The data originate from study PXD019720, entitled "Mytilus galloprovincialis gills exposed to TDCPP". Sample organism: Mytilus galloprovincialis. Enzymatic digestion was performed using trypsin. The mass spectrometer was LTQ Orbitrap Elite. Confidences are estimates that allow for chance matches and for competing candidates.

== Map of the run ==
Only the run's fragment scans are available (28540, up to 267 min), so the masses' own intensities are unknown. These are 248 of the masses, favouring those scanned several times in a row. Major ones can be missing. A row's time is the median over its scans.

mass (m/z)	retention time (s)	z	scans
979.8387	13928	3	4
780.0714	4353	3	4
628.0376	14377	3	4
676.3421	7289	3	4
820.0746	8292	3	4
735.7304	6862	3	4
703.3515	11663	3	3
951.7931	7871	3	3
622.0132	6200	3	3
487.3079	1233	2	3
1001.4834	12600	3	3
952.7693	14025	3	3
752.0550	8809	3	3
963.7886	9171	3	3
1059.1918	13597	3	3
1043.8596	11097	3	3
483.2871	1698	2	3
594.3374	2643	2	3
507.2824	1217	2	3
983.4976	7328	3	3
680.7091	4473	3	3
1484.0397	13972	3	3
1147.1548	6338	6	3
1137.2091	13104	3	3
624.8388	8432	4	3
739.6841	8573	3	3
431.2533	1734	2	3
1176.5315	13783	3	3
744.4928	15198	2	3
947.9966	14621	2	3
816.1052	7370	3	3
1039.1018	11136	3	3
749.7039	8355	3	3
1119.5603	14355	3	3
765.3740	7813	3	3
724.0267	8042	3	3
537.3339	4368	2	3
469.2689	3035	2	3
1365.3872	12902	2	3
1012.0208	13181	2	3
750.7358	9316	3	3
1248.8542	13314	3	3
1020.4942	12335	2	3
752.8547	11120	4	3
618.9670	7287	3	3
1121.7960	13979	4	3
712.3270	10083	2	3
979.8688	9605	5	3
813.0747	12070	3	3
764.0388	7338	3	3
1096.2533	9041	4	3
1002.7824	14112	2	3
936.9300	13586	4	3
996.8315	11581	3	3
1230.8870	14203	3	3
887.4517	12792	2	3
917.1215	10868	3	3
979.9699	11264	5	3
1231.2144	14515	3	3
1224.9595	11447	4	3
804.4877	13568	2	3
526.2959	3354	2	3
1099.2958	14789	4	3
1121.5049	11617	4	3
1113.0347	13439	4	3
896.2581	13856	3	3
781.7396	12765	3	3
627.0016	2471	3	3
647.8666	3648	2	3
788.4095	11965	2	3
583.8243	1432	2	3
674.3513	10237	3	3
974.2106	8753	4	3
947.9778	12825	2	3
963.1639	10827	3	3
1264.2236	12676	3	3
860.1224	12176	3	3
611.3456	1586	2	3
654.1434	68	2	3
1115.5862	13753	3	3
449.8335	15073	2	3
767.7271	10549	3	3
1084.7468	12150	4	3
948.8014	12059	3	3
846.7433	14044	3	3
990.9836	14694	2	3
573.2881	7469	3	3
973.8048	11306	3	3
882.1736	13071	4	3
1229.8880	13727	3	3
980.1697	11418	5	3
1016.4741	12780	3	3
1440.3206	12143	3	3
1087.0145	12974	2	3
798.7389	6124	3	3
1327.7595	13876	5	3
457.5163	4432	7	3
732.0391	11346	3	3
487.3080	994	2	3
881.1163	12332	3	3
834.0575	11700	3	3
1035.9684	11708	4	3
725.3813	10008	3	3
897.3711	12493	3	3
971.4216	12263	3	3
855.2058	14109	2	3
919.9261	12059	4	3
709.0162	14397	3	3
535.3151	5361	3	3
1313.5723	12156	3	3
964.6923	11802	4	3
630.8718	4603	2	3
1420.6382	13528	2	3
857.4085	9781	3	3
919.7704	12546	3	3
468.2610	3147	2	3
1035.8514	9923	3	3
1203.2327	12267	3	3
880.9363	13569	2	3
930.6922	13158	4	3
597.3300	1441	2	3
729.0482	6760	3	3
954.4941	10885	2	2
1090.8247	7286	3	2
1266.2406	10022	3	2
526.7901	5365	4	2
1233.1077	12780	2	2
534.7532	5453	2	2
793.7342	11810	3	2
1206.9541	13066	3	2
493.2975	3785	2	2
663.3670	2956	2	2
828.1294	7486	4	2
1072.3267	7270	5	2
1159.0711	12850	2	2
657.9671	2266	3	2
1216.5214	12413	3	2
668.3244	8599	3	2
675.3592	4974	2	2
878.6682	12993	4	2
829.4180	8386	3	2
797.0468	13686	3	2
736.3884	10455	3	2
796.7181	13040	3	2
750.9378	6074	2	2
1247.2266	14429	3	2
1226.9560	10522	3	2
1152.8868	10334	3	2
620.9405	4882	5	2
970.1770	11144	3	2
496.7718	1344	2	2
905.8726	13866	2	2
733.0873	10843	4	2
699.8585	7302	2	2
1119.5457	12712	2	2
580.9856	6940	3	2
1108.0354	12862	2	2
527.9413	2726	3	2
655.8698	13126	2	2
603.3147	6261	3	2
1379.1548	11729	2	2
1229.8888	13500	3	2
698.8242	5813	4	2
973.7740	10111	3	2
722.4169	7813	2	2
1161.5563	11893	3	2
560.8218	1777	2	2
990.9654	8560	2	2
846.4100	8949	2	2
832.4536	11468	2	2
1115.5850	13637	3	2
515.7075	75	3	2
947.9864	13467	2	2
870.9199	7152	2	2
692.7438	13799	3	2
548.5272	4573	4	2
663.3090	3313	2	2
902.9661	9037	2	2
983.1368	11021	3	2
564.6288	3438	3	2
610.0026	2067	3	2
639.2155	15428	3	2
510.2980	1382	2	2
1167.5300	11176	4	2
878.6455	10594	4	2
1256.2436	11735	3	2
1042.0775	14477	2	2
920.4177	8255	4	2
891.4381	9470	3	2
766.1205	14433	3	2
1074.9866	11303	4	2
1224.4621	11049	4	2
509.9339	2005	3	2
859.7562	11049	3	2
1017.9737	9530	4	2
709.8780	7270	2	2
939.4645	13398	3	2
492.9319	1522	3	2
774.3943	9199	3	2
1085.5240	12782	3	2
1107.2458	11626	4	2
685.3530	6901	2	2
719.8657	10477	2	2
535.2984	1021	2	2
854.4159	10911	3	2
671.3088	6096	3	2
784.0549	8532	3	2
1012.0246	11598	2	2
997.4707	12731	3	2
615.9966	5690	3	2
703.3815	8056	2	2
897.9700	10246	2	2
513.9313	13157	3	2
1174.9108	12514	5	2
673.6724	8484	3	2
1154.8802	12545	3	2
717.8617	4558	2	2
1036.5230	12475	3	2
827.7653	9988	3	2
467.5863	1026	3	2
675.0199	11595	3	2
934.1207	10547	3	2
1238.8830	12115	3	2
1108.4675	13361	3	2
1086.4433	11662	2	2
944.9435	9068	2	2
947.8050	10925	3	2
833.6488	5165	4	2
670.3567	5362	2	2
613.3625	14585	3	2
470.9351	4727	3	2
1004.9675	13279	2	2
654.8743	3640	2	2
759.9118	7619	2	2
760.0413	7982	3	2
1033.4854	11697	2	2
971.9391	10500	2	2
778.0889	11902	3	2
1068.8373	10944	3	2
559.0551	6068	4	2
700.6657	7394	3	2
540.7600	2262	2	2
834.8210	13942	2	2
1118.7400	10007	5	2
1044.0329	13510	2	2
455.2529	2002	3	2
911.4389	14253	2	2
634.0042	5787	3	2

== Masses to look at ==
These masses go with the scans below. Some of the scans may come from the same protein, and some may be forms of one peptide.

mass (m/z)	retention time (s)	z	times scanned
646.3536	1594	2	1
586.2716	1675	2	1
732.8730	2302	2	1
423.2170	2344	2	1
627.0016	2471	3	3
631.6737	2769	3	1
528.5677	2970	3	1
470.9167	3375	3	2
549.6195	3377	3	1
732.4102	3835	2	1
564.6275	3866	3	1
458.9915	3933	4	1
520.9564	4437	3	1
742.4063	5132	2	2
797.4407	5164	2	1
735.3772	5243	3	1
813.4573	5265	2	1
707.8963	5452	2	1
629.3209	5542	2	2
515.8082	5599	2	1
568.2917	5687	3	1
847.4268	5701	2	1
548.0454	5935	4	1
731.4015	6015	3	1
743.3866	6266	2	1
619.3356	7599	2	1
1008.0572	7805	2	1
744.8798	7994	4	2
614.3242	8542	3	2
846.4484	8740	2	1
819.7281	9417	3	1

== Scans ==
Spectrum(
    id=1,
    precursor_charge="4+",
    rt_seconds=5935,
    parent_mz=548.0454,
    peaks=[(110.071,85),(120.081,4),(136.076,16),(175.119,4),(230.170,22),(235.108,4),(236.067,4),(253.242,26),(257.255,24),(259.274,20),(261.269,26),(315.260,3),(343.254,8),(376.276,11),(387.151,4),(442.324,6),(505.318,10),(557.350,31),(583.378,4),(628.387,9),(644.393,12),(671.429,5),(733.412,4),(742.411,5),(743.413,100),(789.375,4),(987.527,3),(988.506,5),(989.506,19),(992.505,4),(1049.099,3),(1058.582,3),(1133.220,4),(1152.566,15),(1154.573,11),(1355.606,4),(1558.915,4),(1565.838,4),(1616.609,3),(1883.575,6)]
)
What it could be: {"(+229.16)-LVDADHYAADEVREK(+229.16)": "99%"}
Fragment ions: 376.28 is y1, 505.32 is y2, 343.25 is b1, 442.32 is b2, 557.35 is b3, 628.39 is b4, 743.41 is b5, 644.39 is y3-17, 987.53 is y6-17, 315.26 is a1, 235.11 is internal YA, 387.15 is internal AADE, 110.07 is immonium H, 136.08 is immonium Y, 230.17 is whole tag

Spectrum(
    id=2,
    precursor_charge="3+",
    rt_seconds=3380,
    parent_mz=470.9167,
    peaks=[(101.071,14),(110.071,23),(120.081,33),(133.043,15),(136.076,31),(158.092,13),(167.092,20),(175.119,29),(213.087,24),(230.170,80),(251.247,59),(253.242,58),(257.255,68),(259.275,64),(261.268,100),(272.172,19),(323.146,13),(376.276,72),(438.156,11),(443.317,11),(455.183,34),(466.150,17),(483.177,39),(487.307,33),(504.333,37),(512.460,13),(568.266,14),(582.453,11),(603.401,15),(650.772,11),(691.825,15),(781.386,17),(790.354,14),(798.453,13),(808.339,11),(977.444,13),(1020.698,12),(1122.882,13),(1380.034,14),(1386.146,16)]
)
What it could be: {"C(+57.02)ANHLPDVQK(+229.16)": "90%"}
Fragment ions: 376.28 is y1, 504.33 is y2, 603.40 is y3, 483.18 is b4, 808.34 is b7, 487.31 is y2-17, 798.45 is y5-17, 466.15 is b4-17, 133.04 is a1, 455.18 is a4, 323.15 is internal ANH, 101.07 is immonium Q, 110.07 is immonium H, 230.17 is whole tag

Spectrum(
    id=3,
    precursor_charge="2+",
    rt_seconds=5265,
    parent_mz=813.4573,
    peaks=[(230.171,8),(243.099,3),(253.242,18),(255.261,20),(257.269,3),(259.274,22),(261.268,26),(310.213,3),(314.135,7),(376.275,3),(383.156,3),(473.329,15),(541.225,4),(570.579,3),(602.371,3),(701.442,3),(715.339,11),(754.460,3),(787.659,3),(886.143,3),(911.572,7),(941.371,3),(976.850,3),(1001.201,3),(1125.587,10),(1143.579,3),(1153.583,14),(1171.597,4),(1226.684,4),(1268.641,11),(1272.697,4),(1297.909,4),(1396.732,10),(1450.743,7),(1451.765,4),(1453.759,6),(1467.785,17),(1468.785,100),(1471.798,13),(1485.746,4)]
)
What it could be: {"(+42.01)-AEASSARPLVEPK(+229.16)": "99%"}
Fragment ions: 376.28 is y1, 473.33 is y2, 602.37 is y3, 701.44 is y4, 911.57 is y6, 243.10 is b2, 314.14 is b3, 715.34 is b7, 1153.58 is b11, 383.16 is b4-18, 541.23 is b6-18, 1125.59 is a11, 230.17 is whole tag

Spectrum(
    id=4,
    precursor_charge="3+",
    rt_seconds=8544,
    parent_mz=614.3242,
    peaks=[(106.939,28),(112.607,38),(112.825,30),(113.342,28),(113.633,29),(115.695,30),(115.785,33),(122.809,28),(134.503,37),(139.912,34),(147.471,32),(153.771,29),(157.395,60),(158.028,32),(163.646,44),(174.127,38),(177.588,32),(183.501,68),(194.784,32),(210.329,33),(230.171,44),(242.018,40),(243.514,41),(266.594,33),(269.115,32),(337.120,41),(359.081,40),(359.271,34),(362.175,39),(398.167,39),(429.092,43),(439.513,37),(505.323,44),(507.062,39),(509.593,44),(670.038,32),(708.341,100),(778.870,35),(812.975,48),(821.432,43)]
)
What it could be: {"(+229.16)-SFEDIDESALEK(+229.16)": "50%"}
Fragment ions: 505.32 is y2, 708.34 is b4, 821.43 is b5, 230.17 is whole tag

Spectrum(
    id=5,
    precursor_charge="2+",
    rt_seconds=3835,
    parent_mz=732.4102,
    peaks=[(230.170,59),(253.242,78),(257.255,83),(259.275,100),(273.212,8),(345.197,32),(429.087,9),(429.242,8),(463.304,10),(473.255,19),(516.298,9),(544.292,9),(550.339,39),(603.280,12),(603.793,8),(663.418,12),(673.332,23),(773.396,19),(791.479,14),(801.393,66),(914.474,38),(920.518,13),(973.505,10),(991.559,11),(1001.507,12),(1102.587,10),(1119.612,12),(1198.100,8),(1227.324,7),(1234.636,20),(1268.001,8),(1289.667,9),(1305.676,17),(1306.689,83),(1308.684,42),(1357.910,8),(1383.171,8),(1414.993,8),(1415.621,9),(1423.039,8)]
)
What it could be: {"(+229.16)-DQAEQISSK(+229.16)": "99%"}
Fragment ions: 463.30 is y2, 550.34 is y3, 663.42 is y4, 791.48 is y5, 920.52 is y6, 991.56 is y7, 1119.61 is y8, 345.20 is b1, 473.26 is b2, 544.29 is b3, 673.33 is b4, 801.39 is b5, 914.47 is b6, 1001.51 is b7, 1102.59 is y8-17, 516.30 is a3, 773.40 is a5, 973.51 is a7, 230.17 is whole tag

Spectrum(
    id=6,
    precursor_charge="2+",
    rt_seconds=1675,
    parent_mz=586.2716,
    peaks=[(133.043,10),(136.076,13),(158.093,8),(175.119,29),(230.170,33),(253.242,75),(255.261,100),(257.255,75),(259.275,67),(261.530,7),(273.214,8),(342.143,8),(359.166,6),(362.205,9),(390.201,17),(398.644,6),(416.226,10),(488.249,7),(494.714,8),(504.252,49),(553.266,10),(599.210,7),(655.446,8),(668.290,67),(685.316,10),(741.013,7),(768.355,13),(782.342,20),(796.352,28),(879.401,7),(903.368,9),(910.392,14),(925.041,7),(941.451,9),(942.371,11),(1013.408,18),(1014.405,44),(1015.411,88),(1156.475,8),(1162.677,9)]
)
What it could be: {"(+229.16)-C(+57.02)YDQNSR": "90%"}
Fragment ions: 175.12 is y1, 504.25 is y4, 782.34 is y6, 390.20 is b1, 553.27 is b2, 668.29 is b3, 796.35 is b4, 910.39 is b5, 158.09 is y1-17, 359.17 is y3-17, 362.21 is a1, 768.36 is a4, 133.04 is immonium C(cam), 136.08 is immonium Y, 230.17 is whole tag

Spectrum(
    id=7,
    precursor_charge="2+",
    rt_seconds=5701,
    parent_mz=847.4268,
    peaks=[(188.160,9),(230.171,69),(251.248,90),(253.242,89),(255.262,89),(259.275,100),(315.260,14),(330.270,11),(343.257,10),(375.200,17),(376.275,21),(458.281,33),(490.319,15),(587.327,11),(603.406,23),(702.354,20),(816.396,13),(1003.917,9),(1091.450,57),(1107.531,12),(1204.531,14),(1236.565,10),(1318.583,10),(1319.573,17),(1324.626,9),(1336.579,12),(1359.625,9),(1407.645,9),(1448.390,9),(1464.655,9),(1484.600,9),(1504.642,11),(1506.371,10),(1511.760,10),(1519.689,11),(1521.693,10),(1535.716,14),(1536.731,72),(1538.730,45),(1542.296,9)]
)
What it could be: {"(+229.16)-LDEDNC(+57.02)DLNK(+229.16)": "99%"}
Fragment ions: 376.28 is y1, 490.32 is y2, 603.41 is y3, 1107.53 is y7, 1236.57 is y8, 343.26 is b1, 458.28 is b2, 587.33 is b3, 702.35 is b4, 816.40 is b5, 1091.45 is b7, 1204.53 is b8, 1318.58 is b9, 315.26 is a1, 230.17 is whole tag

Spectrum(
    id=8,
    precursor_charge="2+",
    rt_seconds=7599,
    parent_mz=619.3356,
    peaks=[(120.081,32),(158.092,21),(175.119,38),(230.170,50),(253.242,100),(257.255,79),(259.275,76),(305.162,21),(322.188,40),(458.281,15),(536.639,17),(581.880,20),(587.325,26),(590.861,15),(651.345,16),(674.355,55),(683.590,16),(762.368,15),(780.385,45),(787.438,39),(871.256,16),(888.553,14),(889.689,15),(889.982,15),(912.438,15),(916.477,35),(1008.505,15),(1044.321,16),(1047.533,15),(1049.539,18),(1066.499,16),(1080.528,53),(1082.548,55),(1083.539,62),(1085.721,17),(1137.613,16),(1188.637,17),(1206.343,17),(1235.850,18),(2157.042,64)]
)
What it could be: {"(+229.16)-LDESLEFR": "99%"}
Fragment ions: 175.12 is y1, 322.19 is y2, 651.35 is y5, 780.39 is y6, 458.28 is b2, 587.33 is b3, 674.36 is b4, 787.44 is b5, 916.48 is b6, 158.09 is y1-17, 305.16 is y2-17, 762.37 is y6-18, 120.08 is immonium F, 230.17 is whole tag

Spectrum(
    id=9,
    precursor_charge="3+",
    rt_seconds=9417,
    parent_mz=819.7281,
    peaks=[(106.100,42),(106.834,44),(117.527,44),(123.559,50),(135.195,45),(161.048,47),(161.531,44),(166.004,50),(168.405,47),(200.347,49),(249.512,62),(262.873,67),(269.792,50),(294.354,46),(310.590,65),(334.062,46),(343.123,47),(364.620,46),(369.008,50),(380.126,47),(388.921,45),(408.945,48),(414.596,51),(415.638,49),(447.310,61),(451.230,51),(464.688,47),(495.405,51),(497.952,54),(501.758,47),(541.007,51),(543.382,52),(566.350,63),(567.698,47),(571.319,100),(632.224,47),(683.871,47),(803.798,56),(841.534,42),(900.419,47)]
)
What it could be: unassigned

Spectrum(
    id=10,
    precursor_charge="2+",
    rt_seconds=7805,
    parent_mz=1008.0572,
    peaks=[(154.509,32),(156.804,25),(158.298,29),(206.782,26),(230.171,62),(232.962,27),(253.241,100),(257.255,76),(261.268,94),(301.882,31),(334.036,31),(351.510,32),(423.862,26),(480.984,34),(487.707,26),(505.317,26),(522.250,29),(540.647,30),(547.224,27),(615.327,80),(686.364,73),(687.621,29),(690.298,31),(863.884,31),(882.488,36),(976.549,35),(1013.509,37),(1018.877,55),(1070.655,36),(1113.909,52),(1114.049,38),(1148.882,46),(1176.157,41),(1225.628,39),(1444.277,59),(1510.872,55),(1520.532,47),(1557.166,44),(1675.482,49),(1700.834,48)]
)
What it could be: {"(+229.16)-QQEAPVIDDLATEK(+229.16)": "90%"}
Fragment ions: 505.32 is y2, 615.33 is b3, 686.36 is b4, 882.49 is b6, 1225.63 is b9, 230.17 is whole tag

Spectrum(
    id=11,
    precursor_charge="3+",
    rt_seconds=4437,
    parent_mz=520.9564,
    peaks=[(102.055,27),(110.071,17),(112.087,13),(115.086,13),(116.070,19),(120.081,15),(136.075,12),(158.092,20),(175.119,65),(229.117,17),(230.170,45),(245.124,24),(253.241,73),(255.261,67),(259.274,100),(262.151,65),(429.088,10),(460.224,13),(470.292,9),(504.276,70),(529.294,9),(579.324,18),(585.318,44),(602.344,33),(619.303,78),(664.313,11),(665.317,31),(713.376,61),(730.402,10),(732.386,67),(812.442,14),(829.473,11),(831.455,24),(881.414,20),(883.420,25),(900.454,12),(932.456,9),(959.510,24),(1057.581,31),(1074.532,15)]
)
What it could be: {"(+229.16)-TRDQVIDLESR": "99%"}
Fragment ions: 175.12 is y1, 262.15 is y2, 504.28 is y4, 619.30 is y5, 732.39 is y6, 831.46 is y7, 959.51 is y8, 1074.53 is y9, 602.34 is b3, 730.40 is b4, 829.47 is b5, 1057.58 is b7, 529.29 is b7^2+, 158.09 is y1-17, 245.12 is y2-17, 470.29 is b2-17, 585.32 is b3-17, 713.38 is b4-17, 812.44 is b5-17, 229.12 is internal ID, 102.06 is immonium E, 112.09 is immonium R-17, 230.17 is whole tag

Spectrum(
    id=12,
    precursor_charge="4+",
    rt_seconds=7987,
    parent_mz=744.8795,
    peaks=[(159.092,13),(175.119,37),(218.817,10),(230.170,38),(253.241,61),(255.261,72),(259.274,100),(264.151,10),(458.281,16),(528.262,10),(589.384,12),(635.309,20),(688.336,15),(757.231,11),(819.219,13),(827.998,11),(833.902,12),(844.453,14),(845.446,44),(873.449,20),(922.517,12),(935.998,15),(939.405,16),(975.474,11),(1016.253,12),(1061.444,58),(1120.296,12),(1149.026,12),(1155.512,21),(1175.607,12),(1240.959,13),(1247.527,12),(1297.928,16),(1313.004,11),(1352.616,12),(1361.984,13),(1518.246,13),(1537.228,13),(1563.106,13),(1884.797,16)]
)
What it could be: {"(+229.16)-DVEDEEDWIREK(+229.16)EPIASSTNR": "90%"}
Fragment ions: 175.12 is y1, 635.31 is y6, 845.45 is y8, 688.34 is b4, 1061.44 is b7, 1247.53 is b8, 159.09 is immonium W, 230.17 is whole tag

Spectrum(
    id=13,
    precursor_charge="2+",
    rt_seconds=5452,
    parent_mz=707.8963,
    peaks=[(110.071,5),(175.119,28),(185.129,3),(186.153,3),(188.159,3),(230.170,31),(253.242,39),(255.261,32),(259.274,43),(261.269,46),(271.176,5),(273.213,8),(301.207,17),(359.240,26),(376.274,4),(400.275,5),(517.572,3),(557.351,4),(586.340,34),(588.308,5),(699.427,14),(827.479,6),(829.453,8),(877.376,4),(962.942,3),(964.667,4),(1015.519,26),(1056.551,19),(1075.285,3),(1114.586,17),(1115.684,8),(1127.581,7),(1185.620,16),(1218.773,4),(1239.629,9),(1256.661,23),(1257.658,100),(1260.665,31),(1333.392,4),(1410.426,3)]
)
What it could be: {"(+229.16)-AVGELQNDAIR": "99%"}
Fragment ions: 175.12 is y1, 359.24 is y3, 588.31 is y5, 829.45 is y7, 1015.52 is y9, 1114.59 is y10, 301.21 is b1, 400.28 is b2, 586.34 is b4, 699.43 is b5, 827.48 is b6, 1056.55 is b8, 1127.58 is b9, 271.18 is y2-17, 273.21 is a1, 230.17 is whole tag

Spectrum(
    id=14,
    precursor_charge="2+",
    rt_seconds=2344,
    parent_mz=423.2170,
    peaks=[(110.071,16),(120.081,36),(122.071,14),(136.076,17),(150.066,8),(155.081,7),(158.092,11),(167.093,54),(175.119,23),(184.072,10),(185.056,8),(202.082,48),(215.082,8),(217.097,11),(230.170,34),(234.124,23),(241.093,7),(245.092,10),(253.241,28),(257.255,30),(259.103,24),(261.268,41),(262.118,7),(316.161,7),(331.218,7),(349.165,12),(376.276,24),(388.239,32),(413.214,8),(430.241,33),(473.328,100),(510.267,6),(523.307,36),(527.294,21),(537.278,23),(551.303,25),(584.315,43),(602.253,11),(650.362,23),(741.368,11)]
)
What it could be: {"NFGPPGTR": "99%"}
Fragment ions: 175.12 is y1, 430.24 is y4, 527.29 is y5, 584.32 is y6, 262.12 is b2, 158.09 is y1-17, 316.16 is y3-17, 413.21 is y4-17, 510.27 is y5-17, 245.09 is b2-17, 234.12 is a2, 120.08 is immonium F

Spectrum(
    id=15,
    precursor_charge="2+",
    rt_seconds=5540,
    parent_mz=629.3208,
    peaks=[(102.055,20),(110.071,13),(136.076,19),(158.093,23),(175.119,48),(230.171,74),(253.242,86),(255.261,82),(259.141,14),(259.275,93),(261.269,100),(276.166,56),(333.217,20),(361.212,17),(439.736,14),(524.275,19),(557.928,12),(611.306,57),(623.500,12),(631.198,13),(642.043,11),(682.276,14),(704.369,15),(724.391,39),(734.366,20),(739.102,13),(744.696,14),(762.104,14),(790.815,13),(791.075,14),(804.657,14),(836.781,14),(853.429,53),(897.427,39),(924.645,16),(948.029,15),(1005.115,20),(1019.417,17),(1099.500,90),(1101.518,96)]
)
What it could be: {"(+229.16)-MYSLEETR": "95%"}
Fragment ions: 175.12 is y1, 276.17 is y2, 734.37 is y6, 897.43 is y7, 361.21 is b1, 524.28 is b2, 611.31 is b3, 724.39 is b4, 853.43 is b5, 158.09 is y1-17, 259.14 is y2-17, 333.22 is a1, 102.06 is immonium E, 136.08 is immonium Y, 230.17 is whole tag

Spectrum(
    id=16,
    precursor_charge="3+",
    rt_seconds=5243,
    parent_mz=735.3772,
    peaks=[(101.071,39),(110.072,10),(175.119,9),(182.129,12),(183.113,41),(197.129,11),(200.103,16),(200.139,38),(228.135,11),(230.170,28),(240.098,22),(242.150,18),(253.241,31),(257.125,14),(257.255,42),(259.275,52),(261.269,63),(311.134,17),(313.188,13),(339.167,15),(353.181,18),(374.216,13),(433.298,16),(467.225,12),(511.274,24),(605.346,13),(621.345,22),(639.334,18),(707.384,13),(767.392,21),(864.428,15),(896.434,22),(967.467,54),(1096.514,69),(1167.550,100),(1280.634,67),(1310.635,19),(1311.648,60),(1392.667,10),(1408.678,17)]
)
What it could be: {"QVQQLQAQLAEAEQQHAQR": "99%"}
Fragment ions: 175.12 is y1, 374.22 is y3, 511.27 is y4, 639.33 is y5, 767.39 is y6, 896.43 is y7, 967.47 is y8, 1096.51 is y9, 1167.55 is y10, 1280.63 is y11, 228.14 is b2, 339.17 is b3-17, 467.23 is b4-17, 707.38 is b6-18, 101.07 is a1, 200.14 is a2, 200.10 is internal QA, 242.15 is internal QL, 257.13 is internal QQ, 313.19 is internal LQA, 110.07 is immonium H

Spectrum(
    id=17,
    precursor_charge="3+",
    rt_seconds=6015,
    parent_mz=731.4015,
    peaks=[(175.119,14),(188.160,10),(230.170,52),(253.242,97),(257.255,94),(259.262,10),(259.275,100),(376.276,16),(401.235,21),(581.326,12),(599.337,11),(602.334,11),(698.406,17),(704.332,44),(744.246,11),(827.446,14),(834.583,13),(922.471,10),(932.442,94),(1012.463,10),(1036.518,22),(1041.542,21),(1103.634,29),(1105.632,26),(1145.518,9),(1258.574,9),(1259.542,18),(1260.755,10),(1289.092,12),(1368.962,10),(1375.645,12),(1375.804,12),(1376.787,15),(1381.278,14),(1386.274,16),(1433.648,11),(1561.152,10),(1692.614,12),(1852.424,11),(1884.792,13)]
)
What it could be: {"(+229.16)-TEEDIDPDDVTK(+229.16)K(+229.16)": "99%"}
Fragment ions: 376.28 is y1, 834.58 is y3, 1260.76 is y7, 704.33 is b4, 932.44 is b6, 1259.54 is b9, 230.17 is whole tag

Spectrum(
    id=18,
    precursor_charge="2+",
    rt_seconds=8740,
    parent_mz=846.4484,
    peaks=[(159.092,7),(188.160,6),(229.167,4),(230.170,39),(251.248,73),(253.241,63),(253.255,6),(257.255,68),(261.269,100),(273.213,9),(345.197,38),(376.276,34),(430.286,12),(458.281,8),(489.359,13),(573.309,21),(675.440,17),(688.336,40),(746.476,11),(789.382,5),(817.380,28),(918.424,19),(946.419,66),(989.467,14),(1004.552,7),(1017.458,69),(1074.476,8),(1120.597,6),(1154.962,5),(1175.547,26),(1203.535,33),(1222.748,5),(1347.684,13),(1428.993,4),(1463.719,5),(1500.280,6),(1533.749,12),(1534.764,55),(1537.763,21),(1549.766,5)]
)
What it could be: {"(+229.16)-DIDDEEAWIK(+229.16)": "99%"}
Fragment ions: 376.28 is y1, 489.36 is y2, 675.44 is y3, 746.48 is y4, 1004.55 is y6, 345.20 is b1, 458.28 is b2, 573.31 is b3, 688.34 is b4, 817.38 is b5, 946.42 is b6, 1017.46 is b7, 1203.54 is b8, 430.29 is a2, 789.38 is a5, 918.42 is a6, 989.47 is a7, 1175.55 is a8, 159.09 is immonium W, 230.17 is whole tag

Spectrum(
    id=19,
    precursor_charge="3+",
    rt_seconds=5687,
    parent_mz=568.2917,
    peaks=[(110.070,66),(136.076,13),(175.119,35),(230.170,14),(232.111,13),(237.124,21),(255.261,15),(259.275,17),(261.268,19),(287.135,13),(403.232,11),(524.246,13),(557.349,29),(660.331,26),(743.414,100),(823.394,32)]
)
What it could be: {"(+229.16)-LVDADHYAADEVR": "99%"}
Fragment ions: 175.12 is y1, 403.23 is y3, 660.33 is y6, 823.39 is y7, 557.35 is b3, 743.41 is b5, 110.07 is immonium H, 136.08 is immonium Y, 230.17 is whole tag

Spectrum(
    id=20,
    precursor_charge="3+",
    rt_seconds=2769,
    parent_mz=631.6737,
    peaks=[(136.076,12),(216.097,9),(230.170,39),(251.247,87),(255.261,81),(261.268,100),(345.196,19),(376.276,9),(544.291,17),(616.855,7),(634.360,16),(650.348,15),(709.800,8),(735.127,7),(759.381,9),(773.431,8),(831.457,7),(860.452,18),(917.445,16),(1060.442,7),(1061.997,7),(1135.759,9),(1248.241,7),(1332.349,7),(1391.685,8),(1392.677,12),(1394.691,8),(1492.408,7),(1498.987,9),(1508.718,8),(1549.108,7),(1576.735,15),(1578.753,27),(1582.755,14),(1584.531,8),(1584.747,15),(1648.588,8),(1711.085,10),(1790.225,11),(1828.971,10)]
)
What it could be: {"(+229.16)-DAGASAGTGVSREEK(+229.16)": "90%"}
Fragment ions: 376.28 is y1, 634.36 is y3, 345.20 is b1, 544.29 is b4, 759.38 is b7, 917.45 is b9, 773.43 is y4-17, 230.17 is whole tag

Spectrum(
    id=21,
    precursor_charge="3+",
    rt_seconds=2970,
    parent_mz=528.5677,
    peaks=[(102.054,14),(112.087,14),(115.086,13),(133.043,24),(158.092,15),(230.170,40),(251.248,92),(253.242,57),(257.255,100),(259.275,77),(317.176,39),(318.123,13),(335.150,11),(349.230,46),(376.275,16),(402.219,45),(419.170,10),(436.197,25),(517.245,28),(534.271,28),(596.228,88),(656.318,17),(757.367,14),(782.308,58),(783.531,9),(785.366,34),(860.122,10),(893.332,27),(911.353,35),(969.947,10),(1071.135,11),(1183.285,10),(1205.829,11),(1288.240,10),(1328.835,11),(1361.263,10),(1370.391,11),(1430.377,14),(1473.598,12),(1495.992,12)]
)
What it could be: {"(+229.16)-GDDREWC(+57.02)TC(+57.02)R": "99%"}
Fragment ions: 335.15 is y2, 436.20 is y3, 596.23 is y4, 782.31 is y5, 911.35 is y6, 402.22 is b2, 517.25 is b3, 158.09 is y1-17, 318.12 is y2-17, 419.17 is y3-17, 893.33 is y6-18, 656.32 is b4-17, 785.37 is b5-17, 102.05 is immonium E, 112.09 is immonium R-17, 133.04 is immonium C(cam), 230.17 is whole tag

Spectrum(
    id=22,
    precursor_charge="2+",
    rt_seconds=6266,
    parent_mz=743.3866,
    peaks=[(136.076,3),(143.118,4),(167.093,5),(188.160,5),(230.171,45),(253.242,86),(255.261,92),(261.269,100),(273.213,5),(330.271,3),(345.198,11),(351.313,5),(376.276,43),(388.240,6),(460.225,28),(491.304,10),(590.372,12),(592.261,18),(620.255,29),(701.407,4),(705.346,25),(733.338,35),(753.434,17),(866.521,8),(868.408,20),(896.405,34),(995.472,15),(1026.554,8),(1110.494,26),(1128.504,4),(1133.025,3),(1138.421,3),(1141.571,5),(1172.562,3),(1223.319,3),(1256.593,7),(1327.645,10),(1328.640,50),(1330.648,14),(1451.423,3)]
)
What it could be: {"(+229.16)-DDC(+57.02)LYVDK(+229.16)": "99%"}
Fragment ions: 376.28 is y1, 491.30 is y2, 590.37 is y3, 753.43 is y4, 866.52 is y5, 1026.55 is y6, 1141.57 is y7, 345.20 is b1, 460.23 is b2, 620.26 is b3, 733.34 is b4, 896.41 is b5, 995.47 is b6, 1110.49 is b7, 592.26 is a3, 705.35 is a4, 868.41 is a5, 136.08 is immonium Y, 230.17 is whole tag

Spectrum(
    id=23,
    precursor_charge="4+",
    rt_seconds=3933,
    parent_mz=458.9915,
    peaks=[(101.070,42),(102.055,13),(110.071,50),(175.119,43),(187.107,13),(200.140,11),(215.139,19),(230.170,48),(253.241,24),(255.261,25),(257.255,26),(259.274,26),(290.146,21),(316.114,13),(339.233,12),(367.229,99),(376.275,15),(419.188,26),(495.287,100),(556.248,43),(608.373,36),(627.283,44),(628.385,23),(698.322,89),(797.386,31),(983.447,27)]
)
What it could be: {"(+229.16)-HQLLEADVAAHEDR": "99%"}
Fragment ions: 175.12 is y1, 290.15 is y2, 419.19 is y3, 556.25 is y4, 627.28 is y5, 698.32 is y6, 797.39 is y7, 983.45 is y9, 367.23 is b1, 495.29 is b2, 608.37 is b3, 339.23 is a1, 316.11 is internal EAD, 101.07 is immonium Q, 102.06 is immonium E, 110.07 is immonium H, 230.17 is whole tag

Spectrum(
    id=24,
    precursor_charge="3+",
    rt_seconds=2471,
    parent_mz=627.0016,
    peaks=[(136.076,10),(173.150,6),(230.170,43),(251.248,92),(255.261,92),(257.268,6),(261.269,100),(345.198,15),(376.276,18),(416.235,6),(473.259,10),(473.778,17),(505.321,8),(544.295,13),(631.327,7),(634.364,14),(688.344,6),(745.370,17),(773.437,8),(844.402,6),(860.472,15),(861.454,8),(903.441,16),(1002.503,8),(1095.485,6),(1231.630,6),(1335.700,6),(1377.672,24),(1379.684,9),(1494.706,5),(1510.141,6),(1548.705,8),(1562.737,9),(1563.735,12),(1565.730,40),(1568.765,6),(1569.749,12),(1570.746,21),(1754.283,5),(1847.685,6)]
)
What it could be: {"(+229.16)-DAGASGGTGVSREEK(+229.16)": "99%"}
Fragment ions: 376.28 is y1, 505.32 is y2, 634.36 is y3, 1335.70 is y11, 345.20 is b1, 416.24 is b2, 473.26 is b3, 544.30 is b4, 631.33 is b5, 688.34 is b6, 745.37 is b7, 903.44 is b9, 1002.50 is b10, 773.44 is y4-17, 860.47 is y5-17, 230.17 is whole tag

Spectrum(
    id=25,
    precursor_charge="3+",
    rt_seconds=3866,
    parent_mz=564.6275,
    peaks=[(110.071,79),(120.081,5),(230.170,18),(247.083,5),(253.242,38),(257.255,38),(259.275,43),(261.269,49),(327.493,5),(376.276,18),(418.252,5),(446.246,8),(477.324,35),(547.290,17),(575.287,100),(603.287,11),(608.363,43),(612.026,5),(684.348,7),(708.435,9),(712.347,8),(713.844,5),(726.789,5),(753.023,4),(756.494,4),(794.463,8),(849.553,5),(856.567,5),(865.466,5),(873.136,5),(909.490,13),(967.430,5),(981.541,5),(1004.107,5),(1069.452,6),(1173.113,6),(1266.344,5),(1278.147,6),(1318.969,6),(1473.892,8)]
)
What it could be: {"(+229.16)-DTEHADSVMTK(+229.16)": "99%"}
Fragment ions: 376.28 is y1, 477.32 is y2, 608.36 is y3, 794.46 is y5, 909.49 is y6, 446.25 is b2, 575.29 is b3, 712.35 is b4, 967.43 is b7-18, 418.25 is a2, 547.29 is a3, 684.35 is a4, 110.07 is immonium H, 230.17 is whole tag

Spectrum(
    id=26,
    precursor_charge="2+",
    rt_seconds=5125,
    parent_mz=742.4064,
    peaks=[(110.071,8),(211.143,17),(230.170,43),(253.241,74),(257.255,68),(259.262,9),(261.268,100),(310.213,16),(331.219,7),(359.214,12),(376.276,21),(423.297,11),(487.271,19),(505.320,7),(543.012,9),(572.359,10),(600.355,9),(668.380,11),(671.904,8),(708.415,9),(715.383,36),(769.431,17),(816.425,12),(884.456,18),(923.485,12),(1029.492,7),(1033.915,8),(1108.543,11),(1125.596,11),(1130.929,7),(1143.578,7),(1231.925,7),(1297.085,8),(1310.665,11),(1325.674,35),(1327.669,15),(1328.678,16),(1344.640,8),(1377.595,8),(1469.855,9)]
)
What it could be: {"(+229.16)-EQIDTYEK(+229.16)": "99%"}
Fragment ions: 376.28 is y1, 505.32 is y2, 668.38 is y3, 769.43 is y4, 884.46 is y5, 1125.60 is y7, 359.21 is b1, 487.27 is b2, 600.36 is b3, 715.38 is b4, 816.43 is b5, 1108.54 is b7, 331.22 is a1, 572.36 is a3, 230.17 is whole tag

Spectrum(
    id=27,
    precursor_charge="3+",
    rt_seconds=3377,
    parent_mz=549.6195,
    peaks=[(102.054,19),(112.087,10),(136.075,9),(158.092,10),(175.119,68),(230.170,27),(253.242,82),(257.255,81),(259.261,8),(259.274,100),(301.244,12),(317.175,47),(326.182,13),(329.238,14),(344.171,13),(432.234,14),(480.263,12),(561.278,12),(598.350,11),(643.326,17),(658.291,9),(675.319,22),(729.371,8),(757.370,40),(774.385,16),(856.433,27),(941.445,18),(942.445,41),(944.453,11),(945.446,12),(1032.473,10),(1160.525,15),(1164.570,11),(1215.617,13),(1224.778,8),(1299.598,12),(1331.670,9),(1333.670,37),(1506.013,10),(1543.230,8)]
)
What it could be: {"(+229.16)-TRQEEVNEAWR": "99%"}
Fragment ions: 175.12 is y1, 432.23 is y3, 561.28 is y4, 675.32 is y5, 774.39 is y6, 1032.47 is y8, 1160.53 is y9, 1215.62 is b8, 158.09 is y1-17, 344.17 is y2-17, 658.29 is y5-17, 1299.60 is y10-17, 598.35 is b3-17, 856.43 is b5-17, 102.05 is immonium E, 112.09 is immonium R-17, 230.17 is whole tag

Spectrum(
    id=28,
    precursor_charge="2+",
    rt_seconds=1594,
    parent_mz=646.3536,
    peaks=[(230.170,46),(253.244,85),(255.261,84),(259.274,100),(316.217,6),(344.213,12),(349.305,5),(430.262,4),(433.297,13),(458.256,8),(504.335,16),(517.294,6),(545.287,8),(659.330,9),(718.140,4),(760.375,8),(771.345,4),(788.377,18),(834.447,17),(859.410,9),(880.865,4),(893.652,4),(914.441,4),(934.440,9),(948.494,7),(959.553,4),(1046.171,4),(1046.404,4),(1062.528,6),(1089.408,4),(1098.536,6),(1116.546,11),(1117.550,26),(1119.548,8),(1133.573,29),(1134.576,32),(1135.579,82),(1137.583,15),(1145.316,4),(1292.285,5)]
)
What it could be: {"(+229.16)-NNSNEAGK(+229.16)": "99%"}
Fragment ions: 433.30 is y2, 504.34 is y3, 834.45 is y6, 948.49 is y7, 344.21 is b1, 458.26 is b2, 545.29 is b3, 659.33 is b4, 788.38 is b5, 859.41 is b6, 771.35 is b5-17, 316.22 is a1, 430.26 is a2, 517.29 is a3, 760.38 is a5, 230.17 is whole tag

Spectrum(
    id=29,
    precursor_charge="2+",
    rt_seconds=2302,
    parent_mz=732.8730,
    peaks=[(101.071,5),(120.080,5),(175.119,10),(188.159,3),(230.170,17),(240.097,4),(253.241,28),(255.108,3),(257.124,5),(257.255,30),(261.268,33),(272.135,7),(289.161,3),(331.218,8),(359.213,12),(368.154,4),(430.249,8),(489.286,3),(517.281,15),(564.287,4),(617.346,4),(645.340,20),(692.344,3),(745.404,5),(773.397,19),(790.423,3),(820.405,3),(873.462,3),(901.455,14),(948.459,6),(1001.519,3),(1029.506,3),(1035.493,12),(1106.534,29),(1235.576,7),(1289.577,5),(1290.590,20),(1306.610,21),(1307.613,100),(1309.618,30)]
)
What it could be: {"(+229.16)-EASQQQQFNR": "99%"}
Fragment ions: 175.12 is y1, 289.16 is y2, 564.29 is y4, 692.34 is y5, 820.41 is y6, 948.46 is y7, 1035.49 is y8, 1106.53 is y9, 359.21 is b1, 430.25 is b2, 517.28 is b3, 645.34 is b4, 773.40 is b5, 901.46 is b6, 1029.51 is b7, 272.14 is y2-17, 331.22 is a1, 489.29 is a3, 617.35 is a4, 745.40 is a5, 873.46 is a6, 1001.52 is a7, 101.07 is immonium Q, 120.08 is immonium F, 230.17 is whole tag

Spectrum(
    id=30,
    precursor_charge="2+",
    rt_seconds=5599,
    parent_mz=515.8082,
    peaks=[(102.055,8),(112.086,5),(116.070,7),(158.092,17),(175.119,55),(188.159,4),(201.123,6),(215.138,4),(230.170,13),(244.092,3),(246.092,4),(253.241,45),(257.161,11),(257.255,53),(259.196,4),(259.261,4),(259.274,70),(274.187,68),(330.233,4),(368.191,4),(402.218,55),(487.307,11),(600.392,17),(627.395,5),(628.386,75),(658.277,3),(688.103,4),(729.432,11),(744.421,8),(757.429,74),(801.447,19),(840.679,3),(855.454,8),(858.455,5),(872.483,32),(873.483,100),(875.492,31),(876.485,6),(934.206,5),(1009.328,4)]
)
What it could be: {"(+229.16)-GDLIEVR": "95%"}
Fragment ions: 175.12 is y1, 274.19 is y2, 744.42 is y6, 402.22 is b2, 628.39 is b4, 757.43 is b5, 158.09 is y1-17, 257.16 is y2-17, 259.20 is a1, 487.31 is a3, 600.39 is a4, 729.43 is a5, 102.06 is immonium E, 112.09 is immonium R-17, 230.17 is whole tag

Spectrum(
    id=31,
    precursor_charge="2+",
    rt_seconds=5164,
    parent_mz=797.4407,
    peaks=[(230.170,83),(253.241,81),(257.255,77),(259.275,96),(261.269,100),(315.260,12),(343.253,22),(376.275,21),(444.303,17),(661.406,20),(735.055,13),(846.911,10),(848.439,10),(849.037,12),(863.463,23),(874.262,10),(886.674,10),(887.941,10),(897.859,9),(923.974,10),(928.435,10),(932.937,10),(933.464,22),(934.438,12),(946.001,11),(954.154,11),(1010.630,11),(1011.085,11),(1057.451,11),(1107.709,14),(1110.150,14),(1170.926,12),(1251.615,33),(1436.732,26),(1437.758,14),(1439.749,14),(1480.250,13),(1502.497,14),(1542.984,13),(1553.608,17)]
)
What it could be: {"(+229.16)-ITATDSDEGVK(+229.16)": "99%"}
Fragment ions: 376.28 is y1, 661.41 is y4, 863.46 is y6, 1251.62 is y10, 343.25 is b1, 444.30 is b2, 933.46 is b7, 315.26 is a1, 230.17 is whole tag

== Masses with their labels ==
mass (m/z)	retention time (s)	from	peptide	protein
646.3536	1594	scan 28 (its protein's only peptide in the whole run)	(+229.16)-NNSNEAGK(+229.16)	RNA-binding protein Musashi (A0A8B6D2S3) (rests on one peptide)
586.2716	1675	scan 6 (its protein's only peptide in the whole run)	(+229.16)-C(+57.02)YDQNSR	Phospholipase A2 (A0A8B6FZU3) (rests on one peptide)
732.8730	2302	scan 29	(+229.16)-EASQQQQFNR	Spectrin alpha (A0A8B6D810)
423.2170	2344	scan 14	NFGPPGTR	Dynein heavy chain, axonemal (A0A8B6DPS1)
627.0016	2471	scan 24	(+229.16)-DAGASGGTGVSREEK(+229.16)	Dynein heavy chain, axonemal (A0A8B6DPS1)
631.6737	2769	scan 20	(+229.16)-DAGASAGTGVSREEK(+229.16)	a variant or close relative of Dynein heavy chain, axonemal (A0A8B6DPS1)
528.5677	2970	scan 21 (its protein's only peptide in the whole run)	(+229.16)-GDDREWC(+57.02)TC(+57.02)R	Uncharacterized protein (A0A3L5TSW9) (rests on one peptide)
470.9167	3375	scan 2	C(+57.02)ANHLPDVQK(+229.16)	Drebrin-like protein (A0A8B6H197)
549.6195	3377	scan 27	(+229.16)-TRQEEVNEAWR	Spectrin alpha (A0A8B6D810)
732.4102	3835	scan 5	(+229.16)-DQAEQISSK(+229.16)	Spectrin alpha (A0A8B6D810)
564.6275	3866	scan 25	(+229.16)-DTEHADSVMTK(+229.16)	Spectrin alpha (A0A8B6D810)
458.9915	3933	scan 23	(+229.16)-HQLLEADVAAHEDR	Spectrin alpha (A0A8B6D810)
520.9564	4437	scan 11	(+229.16)-TRDQVIDLESR	Dynein heavy chain, axonemal (A0A8B6DPS1)
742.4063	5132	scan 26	(+229.16)-EQIDTYEK(+229.16)	Dynein heavy chain, axonemal (A0A8B6DPS1)
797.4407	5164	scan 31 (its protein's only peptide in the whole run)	(+229.16)-ITATDSDEGVK(+229.16)	Ran-binding protein 3 (A0A8B6GXA0) (rests on one peptide)
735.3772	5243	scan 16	QVQQLQAQLAEAEQQHAQR	Rootletin (A0A8B6DSH5)
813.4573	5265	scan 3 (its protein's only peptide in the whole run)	(+42.01)-AEASSARPLVEPK(+229.16)	Pyridoxal-dependent decarboxylase domain-containing protein 1 (A0A8B6GC89) (rests on one peptide)
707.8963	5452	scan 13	(+229.16)-AVGELQNDAIR	Dynein heavy chain, axonemal (A0A8B6DPS1)
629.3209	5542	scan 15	(+229.16)-MYSLEETR	Dynein heavy chain, axonemal (A0A8B6DPS1)
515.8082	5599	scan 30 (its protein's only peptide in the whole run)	(+229.16)-GDLIEVR	60S acidic ribosomal protein P0 (B6ZCB2) (rests on one peptide)
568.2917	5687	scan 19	(+229.16)-LVDADHYAADEVR	Spectrin alpha (A0A8B6D810)
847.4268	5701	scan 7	(+229.16)-LDEDNC(+57.02)DLNK(+229.16)	Rootletin (A0A8B6DSH5)
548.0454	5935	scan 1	(+229.16)-LVDADHYAADEVREK(+229.16)	Spectrin alpha (A0A8B6D810)
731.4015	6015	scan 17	(+229.16)-TEEDIDPDDVTK(+229.16)K(+229.16)	Drebrin-like protein (A0A8B6H197)
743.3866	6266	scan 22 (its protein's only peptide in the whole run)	(+229.16)-DDC(+57.02)LYVDK(+229.16)	Cytochrome b-c1 complex subunit 7 (A0A8B6FTK6) (rests on one peptide)
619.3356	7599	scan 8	(+229.16)-LDESLEFR	Rootletin (A0A8B6DSH5)
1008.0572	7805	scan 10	(+229.16)-QQEAPVIDDLATEK(+229.16)	Spectrin alpha (A0A8B6D810)
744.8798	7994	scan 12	(+229.16)-DVEDEEDWIREK(+229.16)EPIASSTNR	Spectrin alpha (A0A8B6D810)
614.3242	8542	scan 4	(+229.16)-SFEDIDESALEK(+229.16) (uncertain)	Dynein heavy chain, axonemal (A0A8B6DPS1), if the peptide is right
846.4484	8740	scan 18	(+229.16)-DIDDEEAWIK(+229.16)	Spectrin alpha (A0A8B6D810)
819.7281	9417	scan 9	unassigned	-

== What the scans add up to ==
- Scans 1, 5, 10, 12, 18, 19, 23, 25, 27 and 29: 10 peptides of Spectrin alpha (MGAL_10B045158, A0A8B6D810). These scans cover residues 231-241, 330-338, 430-444, 478-488, 679-688, 801-821, 973-986, 1657-1670 and 1729-1738 of its 2423 residues.
- Scans 2 and 17: 2 peptides of Drebrin-like protein (MGAL_10B017490, A0A8B6H197). These scans cover residues 97-106 and 119-131 of its 547 residues.
- Scans 7, 8 and 16: 3 peptides of Rootletin (MGAL_10B045041, A0A8B6DSH5). These scans cover residues 13-41 and 149-156 of its 201 residues.
- Scans 11, 13, 14, 15, 20, 24 and 26: 7 peptides of Dynein heavy chain, axonemal (MGAL_10B063050, A0A8B6DPS1) or of its close relatives. Scan 4 may belong here too.